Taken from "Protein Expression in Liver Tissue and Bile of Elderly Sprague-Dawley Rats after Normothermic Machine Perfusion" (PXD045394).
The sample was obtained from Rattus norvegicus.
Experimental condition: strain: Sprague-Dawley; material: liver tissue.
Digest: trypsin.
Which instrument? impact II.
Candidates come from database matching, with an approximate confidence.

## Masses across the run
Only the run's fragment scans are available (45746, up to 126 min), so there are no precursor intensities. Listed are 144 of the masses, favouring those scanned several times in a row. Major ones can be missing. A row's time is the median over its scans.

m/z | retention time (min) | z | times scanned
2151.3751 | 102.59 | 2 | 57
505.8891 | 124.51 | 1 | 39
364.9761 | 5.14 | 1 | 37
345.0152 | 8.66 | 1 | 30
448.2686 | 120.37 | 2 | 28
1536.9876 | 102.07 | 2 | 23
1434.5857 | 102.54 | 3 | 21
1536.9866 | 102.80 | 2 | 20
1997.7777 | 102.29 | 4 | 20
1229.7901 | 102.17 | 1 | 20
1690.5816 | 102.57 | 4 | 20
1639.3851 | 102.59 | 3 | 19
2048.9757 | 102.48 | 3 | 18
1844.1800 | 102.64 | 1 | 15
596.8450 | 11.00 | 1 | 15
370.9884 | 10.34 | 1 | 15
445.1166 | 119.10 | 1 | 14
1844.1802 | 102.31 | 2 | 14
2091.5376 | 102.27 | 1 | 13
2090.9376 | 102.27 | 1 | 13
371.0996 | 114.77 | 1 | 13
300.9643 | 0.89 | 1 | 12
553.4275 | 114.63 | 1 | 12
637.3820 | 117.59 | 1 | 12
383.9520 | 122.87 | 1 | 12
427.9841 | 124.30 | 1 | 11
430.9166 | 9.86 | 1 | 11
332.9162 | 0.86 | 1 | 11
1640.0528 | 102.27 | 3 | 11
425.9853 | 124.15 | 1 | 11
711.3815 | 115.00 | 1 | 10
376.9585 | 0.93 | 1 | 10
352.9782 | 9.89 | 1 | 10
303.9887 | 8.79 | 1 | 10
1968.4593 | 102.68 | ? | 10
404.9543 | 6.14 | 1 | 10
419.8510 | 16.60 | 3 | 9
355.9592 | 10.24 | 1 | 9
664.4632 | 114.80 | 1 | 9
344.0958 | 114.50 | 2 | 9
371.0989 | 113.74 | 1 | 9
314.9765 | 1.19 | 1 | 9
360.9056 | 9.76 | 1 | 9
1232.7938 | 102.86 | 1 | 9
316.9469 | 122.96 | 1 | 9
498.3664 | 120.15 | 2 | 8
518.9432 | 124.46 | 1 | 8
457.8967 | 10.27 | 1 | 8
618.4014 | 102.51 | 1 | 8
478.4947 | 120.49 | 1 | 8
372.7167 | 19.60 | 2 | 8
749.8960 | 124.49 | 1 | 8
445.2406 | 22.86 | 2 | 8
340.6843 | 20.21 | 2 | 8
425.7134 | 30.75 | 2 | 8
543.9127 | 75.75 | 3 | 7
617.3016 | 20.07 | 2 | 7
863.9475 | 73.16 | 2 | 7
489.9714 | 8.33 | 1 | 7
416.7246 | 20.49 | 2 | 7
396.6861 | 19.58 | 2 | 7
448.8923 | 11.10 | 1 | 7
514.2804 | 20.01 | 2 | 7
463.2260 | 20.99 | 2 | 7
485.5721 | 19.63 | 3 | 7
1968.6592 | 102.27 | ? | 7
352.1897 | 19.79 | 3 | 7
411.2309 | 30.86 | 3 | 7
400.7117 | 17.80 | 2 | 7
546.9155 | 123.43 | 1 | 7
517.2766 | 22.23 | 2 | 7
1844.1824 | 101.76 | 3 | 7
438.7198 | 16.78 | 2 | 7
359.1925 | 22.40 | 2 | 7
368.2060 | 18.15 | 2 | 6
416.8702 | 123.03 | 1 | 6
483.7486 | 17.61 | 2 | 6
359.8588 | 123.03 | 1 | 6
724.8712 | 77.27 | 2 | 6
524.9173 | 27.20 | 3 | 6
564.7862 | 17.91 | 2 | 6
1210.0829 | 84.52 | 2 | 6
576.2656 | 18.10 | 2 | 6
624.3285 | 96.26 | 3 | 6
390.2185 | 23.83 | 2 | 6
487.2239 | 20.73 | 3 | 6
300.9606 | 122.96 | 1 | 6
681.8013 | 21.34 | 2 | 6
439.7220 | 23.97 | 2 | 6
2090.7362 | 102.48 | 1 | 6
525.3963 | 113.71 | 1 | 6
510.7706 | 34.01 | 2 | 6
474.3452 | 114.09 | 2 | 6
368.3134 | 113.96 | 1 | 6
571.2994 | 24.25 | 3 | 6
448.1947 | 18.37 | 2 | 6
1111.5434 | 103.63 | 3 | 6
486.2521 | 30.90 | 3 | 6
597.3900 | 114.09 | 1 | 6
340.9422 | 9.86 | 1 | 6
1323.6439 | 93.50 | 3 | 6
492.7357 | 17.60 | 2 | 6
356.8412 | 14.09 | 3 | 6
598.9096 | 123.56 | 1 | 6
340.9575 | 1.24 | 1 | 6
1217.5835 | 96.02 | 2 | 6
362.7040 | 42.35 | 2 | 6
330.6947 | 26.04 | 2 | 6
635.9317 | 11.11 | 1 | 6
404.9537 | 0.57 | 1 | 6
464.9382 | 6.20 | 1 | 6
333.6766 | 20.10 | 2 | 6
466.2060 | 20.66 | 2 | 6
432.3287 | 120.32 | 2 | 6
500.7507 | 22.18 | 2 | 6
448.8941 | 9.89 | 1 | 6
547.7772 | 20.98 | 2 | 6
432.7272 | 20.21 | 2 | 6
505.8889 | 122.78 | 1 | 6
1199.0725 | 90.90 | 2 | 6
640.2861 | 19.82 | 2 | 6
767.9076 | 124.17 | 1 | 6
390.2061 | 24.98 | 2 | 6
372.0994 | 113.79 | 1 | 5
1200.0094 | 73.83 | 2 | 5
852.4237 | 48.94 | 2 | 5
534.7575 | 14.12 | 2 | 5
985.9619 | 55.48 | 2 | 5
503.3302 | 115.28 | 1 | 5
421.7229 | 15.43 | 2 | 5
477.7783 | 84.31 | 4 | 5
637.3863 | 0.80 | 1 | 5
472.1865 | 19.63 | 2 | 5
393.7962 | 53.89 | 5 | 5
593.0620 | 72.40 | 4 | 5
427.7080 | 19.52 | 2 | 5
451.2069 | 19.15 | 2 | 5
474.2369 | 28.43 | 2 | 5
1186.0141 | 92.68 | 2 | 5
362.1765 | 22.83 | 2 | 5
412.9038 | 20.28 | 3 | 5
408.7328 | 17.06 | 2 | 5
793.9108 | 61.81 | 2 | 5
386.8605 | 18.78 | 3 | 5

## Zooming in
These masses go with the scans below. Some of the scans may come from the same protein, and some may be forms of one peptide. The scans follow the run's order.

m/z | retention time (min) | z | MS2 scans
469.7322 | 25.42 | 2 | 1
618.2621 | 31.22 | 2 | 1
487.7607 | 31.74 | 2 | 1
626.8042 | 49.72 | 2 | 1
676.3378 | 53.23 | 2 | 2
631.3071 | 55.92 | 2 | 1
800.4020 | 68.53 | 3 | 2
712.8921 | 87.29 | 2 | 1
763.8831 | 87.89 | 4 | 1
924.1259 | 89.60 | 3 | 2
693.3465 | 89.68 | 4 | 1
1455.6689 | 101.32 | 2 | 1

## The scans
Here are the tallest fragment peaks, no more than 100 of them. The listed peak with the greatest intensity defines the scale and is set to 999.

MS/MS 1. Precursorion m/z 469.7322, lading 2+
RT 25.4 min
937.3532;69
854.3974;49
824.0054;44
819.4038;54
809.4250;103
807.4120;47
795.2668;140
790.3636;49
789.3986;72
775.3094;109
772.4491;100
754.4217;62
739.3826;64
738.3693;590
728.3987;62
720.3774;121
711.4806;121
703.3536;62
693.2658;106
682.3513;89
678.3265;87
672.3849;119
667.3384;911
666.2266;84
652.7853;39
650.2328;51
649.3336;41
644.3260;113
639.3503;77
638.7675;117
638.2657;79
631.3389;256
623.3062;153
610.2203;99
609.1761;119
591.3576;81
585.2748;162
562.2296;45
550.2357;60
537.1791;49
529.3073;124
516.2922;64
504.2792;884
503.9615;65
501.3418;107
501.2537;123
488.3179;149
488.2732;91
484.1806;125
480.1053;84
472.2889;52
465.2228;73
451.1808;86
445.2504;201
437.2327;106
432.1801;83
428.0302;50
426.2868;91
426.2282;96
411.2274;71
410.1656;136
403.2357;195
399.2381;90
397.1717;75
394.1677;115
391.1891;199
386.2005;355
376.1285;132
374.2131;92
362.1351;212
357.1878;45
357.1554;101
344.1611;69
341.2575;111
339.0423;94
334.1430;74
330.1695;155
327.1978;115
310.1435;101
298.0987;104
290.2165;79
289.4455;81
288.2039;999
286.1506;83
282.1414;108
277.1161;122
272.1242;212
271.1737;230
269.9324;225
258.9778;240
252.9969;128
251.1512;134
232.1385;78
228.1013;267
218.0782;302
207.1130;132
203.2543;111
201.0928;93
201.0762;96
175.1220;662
Sequence: EAAYTDLR
Reliability: 0.99
Could also be: n/a
What each peak is:
| m/z | ion |
|---|---|
| 175.1220 | y1 |
| 271.1737 | y2-NH3 |
| 272.1242 | b3 |
| 288.2039 | y2 |
| 330.1695 | internal TDL |
| 386.2005 | y3-NH3 |
| 403.2357 | y3 |
| 451.1808 | internal AYTD |
| 504.2792 | y4 |
| 649.3336 | y5-H2O |
| 667.3384 | y5 |
| 720.3774 | y6-H2O |
| 738.3693 | y6 |
| 809.4250 | y7 |

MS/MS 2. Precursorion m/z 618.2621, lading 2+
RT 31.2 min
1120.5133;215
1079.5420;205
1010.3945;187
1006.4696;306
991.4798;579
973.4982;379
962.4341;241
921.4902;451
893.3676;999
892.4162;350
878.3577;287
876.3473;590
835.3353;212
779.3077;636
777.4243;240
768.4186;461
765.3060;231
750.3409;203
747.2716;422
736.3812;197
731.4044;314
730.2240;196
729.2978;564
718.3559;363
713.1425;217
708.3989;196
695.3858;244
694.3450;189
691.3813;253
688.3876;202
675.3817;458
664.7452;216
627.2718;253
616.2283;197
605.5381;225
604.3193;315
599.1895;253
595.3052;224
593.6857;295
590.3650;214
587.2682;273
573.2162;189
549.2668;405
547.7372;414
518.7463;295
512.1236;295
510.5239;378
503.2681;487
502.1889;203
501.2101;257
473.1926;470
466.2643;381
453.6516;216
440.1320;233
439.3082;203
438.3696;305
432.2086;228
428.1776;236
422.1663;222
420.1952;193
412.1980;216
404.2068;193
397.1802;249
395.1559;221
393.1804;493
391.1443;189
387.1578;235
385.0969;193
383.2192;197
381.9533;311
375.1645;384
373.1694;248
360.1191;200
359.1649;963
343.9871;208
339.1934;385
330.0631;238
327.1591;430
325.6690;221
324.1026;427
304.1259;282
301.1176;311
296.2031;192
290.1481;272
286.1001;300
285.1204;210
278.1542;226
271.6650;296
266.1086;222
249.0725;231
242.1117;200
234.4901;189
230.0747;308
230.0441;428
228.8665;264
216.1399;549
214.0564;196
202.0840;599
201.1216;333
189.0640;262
Sequence: DNLNDDGVDMK
Reliability: 0.90
Could also be: n/a
What each peak is:
| m/z | ion |
|---|---|
| 202.0840 | a2 |
| 230.0747 | b2 |
| 278.1542 | y2 |
| 375.1645 | y3-H2O |
| 393.1804 | y3 |
| 549.2668 | y5 |
| 876.3473 | y8-NH3 |
| 893.3676 | y8 |
| 1006.4696 | y9 |
| 1120.5133 | y10 |

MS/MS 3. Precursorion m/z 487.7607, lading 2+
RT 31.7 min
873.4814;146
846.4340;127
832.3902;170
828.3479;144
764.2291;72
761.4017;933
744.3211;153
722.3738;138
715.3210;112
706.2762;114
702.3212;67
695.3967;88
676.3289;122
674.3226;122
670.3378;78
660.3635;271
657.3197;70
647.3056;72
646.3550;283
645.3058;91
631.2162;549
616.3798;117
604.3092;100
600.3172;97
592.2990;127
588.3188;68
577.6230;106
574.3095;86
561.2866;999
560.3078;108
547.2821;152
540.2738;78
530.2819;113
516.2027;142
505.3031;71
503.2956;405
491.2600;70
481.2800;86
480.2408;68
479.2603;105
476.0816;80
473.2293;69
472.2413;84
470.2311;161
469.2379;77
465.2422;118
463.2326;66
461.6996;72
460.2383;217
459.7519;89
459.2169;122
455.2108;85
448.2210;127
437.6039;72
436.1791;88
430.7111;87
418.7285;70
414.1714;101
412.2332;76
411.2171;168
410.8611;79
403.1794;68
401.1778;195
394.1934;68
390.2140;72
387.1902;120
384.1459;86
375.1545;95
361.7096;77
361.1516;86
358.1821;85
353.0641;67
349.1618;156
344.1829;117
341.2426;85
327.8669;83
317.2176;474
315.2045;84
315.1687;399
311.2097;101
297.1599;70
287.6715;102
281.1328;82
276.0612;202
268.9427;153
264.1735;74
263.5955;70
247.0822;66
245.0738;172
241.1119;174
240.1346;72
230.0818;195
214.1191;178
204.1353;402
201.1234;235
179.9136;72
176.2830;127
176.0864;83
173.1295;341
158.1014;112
Sequence: GGVTVDELGK
Reliability: 0.98
Could also be: n/a
What each peak is:
| m/z | ion |
|---|---|
| 204.1353 | y2 |
| 214.1191 | b3 |
| 297.1599 | b4-H2O |
| 315.1687 | b4 |
| 317.2176 | y3 |
| 561.2866 | y5 |
| 660.3635 | y6 |
| 761.4017 | y7 |

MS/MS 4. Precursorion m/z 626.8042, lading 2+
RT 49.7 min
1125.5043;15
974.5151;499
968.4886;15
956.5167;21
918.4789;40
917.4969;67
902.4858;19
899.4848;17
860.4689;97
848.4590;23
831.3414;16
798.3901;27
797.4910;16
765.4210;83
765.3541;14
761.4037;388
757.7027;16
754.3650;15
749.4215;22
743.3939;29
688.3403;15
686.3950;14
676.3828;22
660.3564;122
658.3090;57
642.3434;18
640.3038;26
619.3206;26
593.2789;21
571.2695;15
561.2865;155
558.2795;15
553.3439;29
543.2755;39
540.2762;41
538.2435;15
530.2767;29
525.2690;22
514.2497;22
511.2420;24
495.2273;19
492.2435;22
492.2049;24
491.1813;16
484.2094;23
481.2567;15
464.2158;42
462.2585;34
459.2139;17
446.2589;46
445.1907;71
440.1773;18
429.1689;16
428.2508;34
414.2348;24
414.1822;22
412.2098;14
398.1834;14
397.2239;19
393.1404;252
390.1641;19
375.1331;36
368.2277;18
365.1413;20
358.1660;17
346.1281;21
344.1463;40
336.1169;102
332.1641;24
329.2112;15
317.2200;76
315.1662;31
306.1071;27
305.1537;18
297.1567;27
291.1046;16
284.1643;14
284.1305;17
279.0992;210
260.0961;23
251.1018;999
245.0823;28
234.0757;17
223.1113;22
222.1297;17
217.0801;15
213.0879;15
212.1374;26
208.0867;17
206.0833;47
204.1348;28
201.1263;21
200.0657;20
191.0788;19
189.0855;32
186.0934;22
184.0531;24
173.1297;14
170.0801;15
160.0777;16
Compared with scan 3, the neutral mass is about 278.09 Da heavier. The peaks in common include that scan's y2, y3, y5, y6 and y7. Moved by the same mass: scan 3's b3 to 492.2049 (b5 here).
Sequence: DYGGVTVDELGK
Reliability: 0.99
Could also be: n/a
What each peak is:
| m/z | ion |
|---|---|
| 204.1348 | y2 |
| 251.1018 | a2 |
| 279.0992 | b2 |
| 315.1662 | internal GGVT |
| 317.2200 | y3 |
| 336.1169 | b3 |
| 344.1463 | internal VDE |
| 375.1331 | b4-H2O |
| 393.1404 | b4 |
| 428.2508 | y4-H2O |
| 445.1907 | internal TVDE |
| 446.2589 | y4 |
| 464.2158 | a5 |
| 492.2049 | b5 |
| 543.2755 | y5-H2O |
| 561.2865 | y5 |
| 642.3434 | y6-H2O |
| 660.3564 | y6 |
| 743.3939 | y7-H2O |
| 761.4037 | y7 |
| 860.4689 | y8 |
| 899.4848 | y9-H2O |
| 917.4969 | y9 |
| 956.5167 | y10-H2O |
| 974.5151 | y10 |

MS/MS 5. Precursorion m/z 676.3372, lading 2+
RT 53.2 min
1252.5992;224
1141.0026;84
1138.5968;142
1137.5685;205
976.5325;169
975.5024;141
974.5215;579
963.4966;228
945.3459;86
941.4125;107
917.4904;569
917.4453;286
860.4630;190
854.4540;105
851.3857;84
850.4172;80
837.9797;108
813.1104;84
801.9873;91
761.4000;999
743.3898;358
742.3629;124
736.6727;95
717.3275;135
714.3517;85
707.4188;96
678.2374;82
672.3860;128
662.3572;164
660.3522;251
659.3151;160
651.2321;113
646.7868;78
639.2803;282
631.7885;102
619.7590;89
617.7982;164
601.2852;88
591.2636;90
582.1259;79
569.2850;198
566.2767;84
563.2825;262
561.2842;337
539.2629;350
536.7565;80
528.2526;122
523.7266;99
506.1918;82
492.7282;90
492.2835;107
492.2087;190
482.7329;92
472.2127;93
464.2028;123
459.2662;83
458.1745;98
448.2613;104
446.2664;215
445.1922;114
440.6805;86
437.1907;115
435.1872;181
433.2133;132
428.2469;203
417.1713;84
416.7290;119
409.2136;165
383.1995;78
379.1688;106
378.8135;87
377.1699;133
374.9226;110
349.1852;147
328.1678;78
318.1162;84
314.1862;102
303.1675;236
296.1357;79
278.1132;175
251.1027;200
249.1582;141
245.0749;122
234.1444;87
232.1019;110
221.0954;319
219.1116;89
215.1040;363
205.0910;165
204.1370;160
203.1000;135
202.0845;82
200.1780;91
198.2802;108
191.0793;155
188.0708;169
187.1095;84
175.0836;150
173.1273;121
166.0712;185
Compared with scan 4, the neutral mass is about 99.07 Da heavier. The peaks in common include scan 4's y2, y4, y5, y6, y7, y8, y9 and y10. Shifted by that mass: that scan's b3 to 435.1872 (b4 here), b4 to 492.2087 (b5 here).
Sequence: VDYGGVTVDELGK
Reliability: 0.99
Could also be: n/a
What each peak is:
| m/z | ion |
|---|---|
| 187.1095 | a2 |
| 204.1370 | y2 |
| 215.1040 | b2 |
| 278.1132 | internal YGG |
| 417.1713 | b4-H2O |
| 428.2469 | y4-H2O |
| 435.1872 | b4 |
| 445.1922 | internal TVDE |
| 446.2664 | y4 |
| 492.2087 | b5 |
| 561.2842 | y5 |
| 569.2850 | y11++ |
| 617.7982 | y12-H2O++ |
| 660.3522 | y6 |
| 743.3898 | y7-H2O |
| 761.4000 | y7 |
| 860.4630 | y8 |
| 917.4904 | y9 |
| 974.5215 | y10 |
| 1137.5685 | y11 |
| 1252.5992 | y12 |

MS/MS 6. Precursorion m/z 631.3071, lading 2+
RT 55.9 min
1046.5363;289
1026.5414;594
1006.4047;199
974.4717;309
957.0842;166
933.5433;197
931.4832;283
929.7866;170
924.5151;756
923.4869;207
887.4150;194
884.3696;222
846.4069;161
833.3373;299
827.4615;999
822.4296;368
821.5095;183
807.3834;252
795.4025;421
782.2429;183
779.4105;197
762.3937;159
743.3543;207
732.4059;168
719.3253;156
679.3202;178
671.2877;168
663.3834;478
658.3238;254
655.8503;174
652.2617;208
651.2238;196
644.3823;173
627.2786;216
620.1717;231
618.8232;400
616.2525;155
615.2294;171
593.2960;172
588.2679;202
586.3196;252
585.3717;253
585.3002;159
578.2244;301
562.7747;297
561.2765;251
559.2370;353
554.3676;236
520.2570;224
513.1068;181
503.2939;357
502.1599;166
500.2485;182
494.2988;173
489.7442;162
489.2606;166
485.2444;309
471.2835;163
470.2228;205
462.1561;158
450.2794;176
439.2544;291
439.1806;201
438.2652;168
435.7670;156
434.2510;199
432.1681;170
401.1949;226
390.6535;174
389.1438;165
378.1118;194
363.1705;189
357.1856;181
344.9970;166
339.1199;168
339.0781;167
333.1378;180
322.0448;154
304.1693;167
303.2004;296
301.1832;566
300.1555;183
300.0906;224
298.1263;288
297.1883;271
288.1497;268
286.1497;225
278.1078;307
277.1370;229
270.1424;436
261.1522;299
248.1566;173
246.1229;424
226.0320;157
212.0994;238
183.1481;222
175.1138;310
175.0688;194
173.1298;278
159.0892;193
Sequence: SSISWDGLDPGK
Reliability: 0.40
Could also be: n/a
What each peak is:
| m/z | ion |
|---|---|
| 159.0892 | imm W |
| 175.0688 | b2 |
| 270.1424 | b3-H2O |
| 288.1497 | b3 |
| 301.1832 | y3 |
| 561.2765 | b5 |
| 586.3196 | y6 |
| 846.4069 | b8 |
| 887.4150 | y8 |
| 974.4717 | y9 |

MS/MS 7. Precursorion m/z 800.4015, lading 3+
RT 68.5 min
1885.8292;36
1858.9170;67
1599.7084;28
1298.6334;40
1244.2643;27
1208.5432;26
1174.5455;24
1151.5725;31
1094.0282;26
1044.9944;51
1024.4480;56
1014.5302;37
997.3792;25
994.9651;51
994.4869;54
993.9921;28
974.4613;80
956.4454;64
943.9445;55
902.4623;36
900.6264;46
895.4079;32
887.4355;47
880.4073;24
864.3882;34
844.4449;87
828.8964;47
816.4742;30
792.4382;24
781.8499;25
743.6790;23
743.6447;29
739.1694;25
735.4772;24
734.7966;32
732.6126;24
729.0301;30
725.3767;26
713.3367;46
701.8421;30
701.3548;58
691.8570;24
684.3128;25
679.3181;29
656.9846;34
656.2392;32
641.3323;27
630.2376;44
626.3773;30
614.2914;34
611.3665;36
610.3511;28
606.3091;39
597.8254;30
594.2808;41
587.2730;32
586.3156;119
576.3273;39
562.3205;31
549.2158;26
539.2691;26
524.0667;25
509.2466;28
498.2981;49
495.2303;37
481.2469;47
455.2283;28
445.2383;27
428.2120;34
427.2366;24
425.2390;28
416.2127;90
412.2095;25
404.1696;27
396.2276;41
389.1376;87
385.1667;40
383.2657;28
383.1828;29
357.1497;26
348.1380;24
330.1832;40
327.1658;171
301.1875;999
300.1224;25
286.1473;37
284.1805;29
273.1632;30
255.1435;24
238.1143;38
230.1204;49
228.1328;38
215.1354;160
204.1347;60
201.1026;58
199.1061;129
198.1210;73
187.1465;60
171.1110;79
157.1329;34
Sequence: LTPTQVMNRPSSISWDGLDPGK
Reliability: 0.90
Could also be: n/a
What each peak is:
| m/z | ion |
|---|---|
| 187.1465 | a2 |
| 204.1347 | y2 |
| 215.1354 | b2 |
| 301.1875 | y3 |
| 327.1658 | internal PTQ |
| 416.2127 | y4 |
| 428.2120 | internal TPTQ |
| 586.3156 | y6 |
| 684.3128 | y7-NH3 |
| 701.3548 | y7 |
| 729.0301 | y20+++ |
| 887.4355 | y8 |
| 956.4454 | y9-H2O |
| 974.4613 | y9 |
| 993.9921 | y18++ |
| 994.4869 | y18++ 13C |
| 1858.9170 | y17 |

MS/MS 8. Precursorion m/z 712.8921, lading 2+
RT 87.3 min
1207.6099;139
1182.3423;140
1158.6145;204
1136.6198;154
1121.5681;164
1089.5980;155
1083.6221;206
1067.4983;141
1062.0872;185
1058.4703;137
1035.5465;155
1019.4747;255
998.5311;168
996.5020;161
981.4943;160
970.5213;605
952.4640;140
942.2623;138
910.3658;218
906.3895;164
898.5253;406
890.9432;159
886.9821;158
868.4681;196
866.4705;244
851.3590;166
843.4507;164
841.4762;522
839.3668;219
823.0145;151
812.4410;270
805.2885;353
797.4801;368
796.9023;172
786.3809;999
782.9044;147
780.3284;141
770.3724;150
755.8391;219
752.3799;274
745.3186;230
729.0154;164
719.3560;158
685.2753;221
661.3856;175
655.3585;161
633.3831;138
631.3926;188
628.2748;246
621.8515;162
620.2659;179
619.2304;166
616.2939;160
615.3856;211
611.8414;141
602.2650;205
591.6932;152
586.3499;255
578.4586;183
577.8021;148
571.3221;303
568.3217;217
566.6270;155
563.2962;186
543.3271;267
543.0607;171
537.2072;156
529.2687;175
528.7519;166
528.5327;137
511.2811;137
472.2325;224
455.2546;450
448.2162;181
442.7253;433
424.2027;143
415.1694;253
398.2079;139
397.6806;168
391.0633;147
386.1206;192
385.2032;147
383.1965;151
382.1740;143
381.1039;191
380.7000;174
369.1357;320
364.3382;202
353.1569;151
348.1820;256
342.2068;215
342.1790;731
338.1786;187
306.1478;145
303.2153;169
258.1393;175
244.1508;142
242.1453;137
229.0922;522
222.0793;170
Sequence: none found

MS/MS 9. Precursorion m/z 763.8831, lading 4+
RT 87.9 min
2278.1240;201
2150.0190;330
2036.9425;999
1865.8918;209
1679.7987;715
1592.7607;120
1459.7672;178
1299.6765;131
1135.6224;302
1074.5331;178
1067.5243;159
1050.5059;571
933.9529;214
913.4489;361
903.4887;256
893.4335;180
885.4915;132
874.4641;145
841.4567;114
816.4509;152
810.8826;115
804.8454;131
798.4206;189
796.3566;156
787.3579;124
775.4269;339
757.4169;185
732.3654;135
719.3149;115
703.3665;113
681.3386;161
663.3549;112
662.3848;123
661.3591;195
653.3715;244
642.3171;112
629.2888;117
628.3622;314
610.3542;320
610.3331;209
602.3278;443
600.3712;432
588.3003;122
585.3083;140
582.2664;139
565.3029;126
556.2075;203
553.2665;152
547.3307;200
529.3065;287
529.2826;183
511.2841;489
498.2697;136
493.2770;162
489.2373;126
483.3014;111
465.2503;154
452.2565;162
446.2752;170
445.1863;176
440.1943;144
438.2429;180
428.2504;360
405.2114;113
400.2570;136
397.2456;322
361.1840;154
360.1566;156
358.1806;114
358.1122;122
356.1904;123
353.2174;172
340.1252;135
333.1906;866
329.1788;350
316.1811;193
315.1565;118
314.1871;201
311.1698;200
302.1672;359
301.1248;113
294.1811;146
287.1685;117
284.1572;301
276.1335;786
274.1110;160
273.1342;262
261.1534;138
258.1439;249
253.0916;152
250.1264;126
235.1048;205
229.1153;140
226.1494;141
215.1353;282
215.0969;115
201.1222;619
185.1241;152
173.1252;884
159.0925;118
Sequence: TVTLGGVFQLGNWSELNSVHDHNTIWK
Reliability: 0.99
Could also be: n/a
What each peak is:
| m/z | ion |
|---|---|
| 159.0925 | imm W |
| 173.1252 | a2 |
| 201.1222 | b2 |
| 253.0916 | internal HD |
| 276.1335 | internal FQ |
| 284.1572 | b3-H2O |
| 302.1672 | b3 |
| 311.1698 | internal NTI-H2O |
| 329.1788 | internal NTI |
| 333.1906 | y2 |
| 361.1840 | internal GGVF |
| 397.2456 | b4-H2O |
| 446.2752 | y3 |
| 511.2841 | b6-H2O |
| 529.3065 | b6 |
| 547.3307 | y4 |
| 600.3712 | a7 |
| 610.3542 | b7-H2O |
| 628.3622 | b7 |
| 661.3591 | y5 |
| 732.3654 | y12++ |
| 757.4169 | b8-H2O |
| 775.4269 | b8 |
| 798.4206 | y6 |
| 885.4915 | b9-H2O |
| 903.4887 | b9 |
| 913.4489 | y7 |
| 1050.5059 | y8 |
| 1592.7607 | y13 |
| 1679.7987 | y14 |
| 1865.8918 | y15 |
| 2036.9425 | y17 |
| 2150.0190 | y18 |
| 2278.1240 | y19 |

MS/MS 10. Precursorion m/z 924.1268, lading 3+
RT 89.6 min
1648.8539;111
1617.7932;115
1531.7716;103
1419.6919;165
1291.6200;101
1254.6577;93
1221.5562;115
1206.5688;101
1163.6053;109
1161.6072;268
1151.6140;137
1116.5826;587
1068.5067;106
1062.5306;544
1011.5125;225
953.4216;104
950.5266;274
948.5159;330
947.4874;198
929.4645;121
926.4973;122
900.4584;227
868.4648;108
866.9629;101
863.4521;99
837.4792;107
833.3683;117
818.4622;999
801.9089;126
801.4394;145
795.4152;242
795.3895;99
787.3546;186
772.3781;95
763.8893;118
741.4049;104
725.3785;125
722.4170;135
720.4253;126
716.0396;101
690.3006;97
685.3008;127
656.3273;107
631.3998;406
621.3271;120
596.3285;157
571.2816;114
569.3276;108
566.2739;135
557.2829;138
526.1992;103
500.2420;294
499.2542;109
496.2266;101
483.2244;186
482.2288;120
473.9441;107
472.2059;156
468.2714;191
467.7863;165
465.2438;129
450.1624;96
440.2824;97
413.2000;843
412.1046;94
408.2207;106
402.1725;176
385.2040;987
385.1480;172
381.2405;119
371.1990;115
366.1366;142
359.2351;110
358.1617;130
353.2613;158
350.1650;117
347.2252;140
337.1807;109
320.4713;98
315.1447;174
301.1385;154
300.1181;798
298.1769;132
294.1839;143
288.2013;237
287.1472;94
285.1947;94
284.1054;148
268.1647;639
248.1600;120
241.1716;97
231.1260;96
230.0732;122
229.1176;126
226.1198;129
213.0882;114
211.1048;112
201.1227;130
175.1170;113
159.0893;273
Sequence: [Acetyl]-AADISQWAGPLSLQEVDEPPQHALR
Reliability: 0.90
Could also be: n/a
What each peak is:
| m/z | ion |
|---|---|
| 159.0893 | imm W |
| 175.1170 | y1 |
| 268.1647 | internal GPL |
| 288.2013 | y2 |
| 298.1769 | internal PLS |
| 300.1181 | b3 |
| 315.1447 | internal WAG |
| 359.2351 | y3 |
| 385.2040 | a4 |
| 402.1725 | internal SQW |
| 413.2000 | b4 |
| 465.2438 | y8-H2O++ |
| 482.2288 | b5-H2O |
| 500.2420 | b5 |
| 801.4394 | y7-NH3 |
| 818.4622 | y7 |
| 947.4874 | y8 |
| 1062.5306 | y9 |
| 1161.6072 | y10 |
| 1206.5688 | b22++ |
| 1531.7716 | y13 |

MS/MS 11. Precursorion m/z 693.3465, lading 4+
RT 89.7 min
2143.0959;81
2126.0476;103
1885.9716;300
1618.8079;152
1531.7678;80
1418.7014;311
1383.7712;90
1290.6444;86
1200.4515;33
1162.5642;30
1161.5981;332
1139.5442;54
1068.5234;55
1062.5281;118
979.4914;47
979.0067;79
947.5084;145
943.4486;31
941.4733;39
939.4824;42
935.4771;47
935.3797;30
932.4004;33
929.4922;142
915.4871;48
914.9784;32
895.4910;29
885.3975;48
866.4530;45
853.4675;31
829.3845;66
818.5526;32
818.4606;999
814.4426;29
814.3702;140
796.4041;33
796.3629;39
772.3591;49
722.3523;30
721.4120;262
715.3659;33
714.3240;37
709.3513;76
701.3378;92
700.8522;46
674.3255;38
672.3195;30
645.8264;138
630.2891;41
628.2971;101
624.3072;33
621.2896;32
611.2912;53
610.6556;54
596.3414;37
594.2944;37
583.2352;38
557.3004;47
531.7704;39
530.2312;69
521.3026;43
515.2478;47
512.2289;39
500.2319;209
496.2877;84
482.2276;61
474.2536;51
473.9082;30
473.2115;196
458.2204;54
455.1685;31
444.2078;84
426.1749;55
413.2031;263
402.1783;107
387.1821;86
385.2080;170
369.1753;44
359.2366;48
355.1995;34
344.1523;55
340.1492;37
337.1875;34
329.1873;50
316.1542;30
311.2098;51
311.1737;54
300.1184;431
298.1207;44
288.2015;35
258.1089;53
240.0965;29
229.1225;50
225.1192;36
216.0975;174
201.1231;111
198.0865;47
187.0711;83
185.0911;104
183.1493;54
Same neutral mass as scan 10, in a different charge state and at about the same time. Recurring here: that scan's b5, y2, y3, y7, y8, y9, y10 and y13.
Sequence: [Acetyl]-AADISQWAGPLSLQEVDEPPQHALR
Reliability: 0.99
Could also be: n/a
What each peak is:
| m/z | ion |
|---|---|
| 185.0911 | b2 |
| 187.0711 | internal AD |
| 198.0865 | internal SQ-H2O |
| 201.1231 | internal IS |
| 216.0975 | internal SQ |
| 240.0965 | internal QE-H2O |
| 258.1089 | internal QE |
| 288.2015 | y2 |
| 300.1184 | b3 |
| 355.1995 | internal GPLS |
| 359.2366 | y3 |
| 385.2080 | a4 |
| 402.1783 | internal SQW |
| 413.2031 | b4 |
| 444.2078 | internal DISQ |
| 458.2204 | internal SLQE |
| 473.2115 | internal SQWA |
| 474.2536 | y8++ |
| 482.2276 | b5-H2O |
| 500.2319 | b5 |
| 531.7704 | y9++ |
| 628.2971 | b6 |
| 645.8264 | y11++ |
| 700.8522 | y12-H2O++ |
| 701.3378 | y12-NH3++ |
| 721.4120 | y6 |
| 796.3629 | b7-H2O |
| 814.3702 | b7 |
| 818.4606 | y7 |
| 866.4530 | y15++ |
| 885.3975 | b8 |
| 914.9784 | y16++ |
| 915.4871 | y16++ 13C |
| 929.4922 | y8-H2O |
| 947.5084 | y8 |
| 979.0067 | y18++ |
| 1062.5281 | y9 |
| 1161.5981 | y10 |
| 1290.6444 | y11 |
| 1418.7014 | y12 |
| 1531.7678 | y13 |
| 1618.8079 | y14 |
| 1885.9716 | y17 |
| 2126.0476 | y19-NH3 |
| 2143.0959 | y19 |

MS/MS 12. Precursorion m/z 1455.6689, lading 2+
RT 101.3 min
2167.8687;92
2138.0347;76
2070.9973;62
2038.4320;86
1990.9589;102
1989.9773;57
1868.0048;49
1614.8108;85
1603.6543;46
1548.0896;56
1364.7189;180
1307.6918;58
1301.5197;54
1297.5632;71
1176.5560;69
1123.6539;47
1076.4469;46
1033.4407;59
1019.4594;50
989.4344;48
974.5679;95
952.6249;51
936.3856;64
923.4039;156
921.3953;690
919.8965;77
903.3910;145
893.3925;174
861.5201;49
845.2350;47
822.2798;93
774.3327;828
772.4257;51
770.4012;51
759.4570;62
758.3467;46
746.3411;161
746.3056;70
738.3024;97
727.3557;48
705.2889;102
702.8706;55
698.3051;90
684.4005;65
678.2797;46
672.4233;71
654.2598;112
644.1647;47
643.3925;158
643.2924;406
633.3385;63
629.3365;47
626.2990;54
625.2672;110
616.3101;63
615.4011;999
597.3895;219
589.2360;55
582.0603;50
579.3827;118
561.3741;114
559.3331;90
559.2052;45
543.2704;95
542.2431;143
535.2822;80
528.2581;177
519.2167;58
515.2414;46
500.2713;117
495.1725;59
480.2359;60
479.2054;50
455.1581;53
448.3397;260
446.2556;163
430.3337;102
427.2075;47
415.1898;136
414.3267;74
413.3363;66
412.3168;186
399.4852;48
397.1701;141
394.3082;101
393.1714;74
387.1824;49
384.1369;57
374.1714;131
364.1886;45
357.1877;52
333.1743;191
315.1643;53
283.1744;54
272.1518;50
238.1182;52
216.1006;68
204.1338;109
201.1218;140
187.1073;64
Sequence: TPSELDMFPDYSYGWFNTSLLLEGK
Reliability: 0.98
Could also be: n/a
What each peak is:
| m/z | ion |
|---|---|
| 187.1073 | y2-NH3 |
| 204.1338 | y2 |
| 315.1643 | y3-H2O |
| 333.1743 | y3 |
| 397.1701 | b4-H2O |
| 446.2556 | y4 |
| 500.2713 | a5 |
| 528.2581 | b5 |
| 542.2431 | internal PSELD |
| 643.2924 | b6 |
| 672.4233 | y6 |
| 746.3411 | a7 |
| 759.4570 | y7 |
| 774.3327 | b7 |
| 903.3910 | b8-H2O |
| 921.3953 | b8 |
| 1307.6918 | y11 |
| 1364.7189 | y12 |
| 1603.6543 | b14 |
| 1614.8108 | y14 |
| 1989.9773 | y17 |

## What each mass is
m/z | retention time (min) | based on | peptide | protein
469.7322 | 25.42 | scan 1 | EAAYTDLR | Tbca
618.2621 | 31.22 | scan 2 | DNLNDDGVDMK | Lyn
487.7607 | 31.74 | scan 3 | GGVTVDELGK | Pebp1
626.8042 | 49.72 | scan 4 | DYGGVTVDELGK | Pebp1
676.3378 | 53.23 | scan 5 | VDYGGVTVDELGK | Pebp1
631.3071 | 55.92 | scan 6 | SSISWDGLDPGK (only a guess) | Pebp1, if the peptide is right
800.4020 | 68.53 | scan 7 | LTPTQVMNRPSSISWDGLDPGK | Pebp1
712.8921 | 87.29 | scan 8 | unassigned | -
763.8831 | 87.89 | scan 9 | TVTLGGVFQLGNWSELNSVHDHNTIWK | Dao
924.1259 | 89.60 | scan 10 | [Acetyl]-AADISQWAGPLSLQEVDEPPQHALR | Pebp1
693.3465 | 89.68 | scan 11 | [Acetyl]-AADISQWAGPLSLQEVDEPPQHALR | Pebp1
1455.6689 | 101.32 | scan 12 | TPSELDMFPDYSYGWFNTSLLLEGK | Dao

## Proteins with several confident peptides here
- Scans 3, 4, 5, 7, 10 and 11: 5 peptides of Phosphatidylethanolamine-binding protein 1 (Pebp1, P31044). These scans cover residues 2-39 and 41-62 of its 187 residues. Scan 6 may belong here too.
- Scans 9 and 12: 2 peptides of D-amino-acid oxidase (Dao, O35078). These scans cover residues 117-141 and 234-260 of its 346 residues.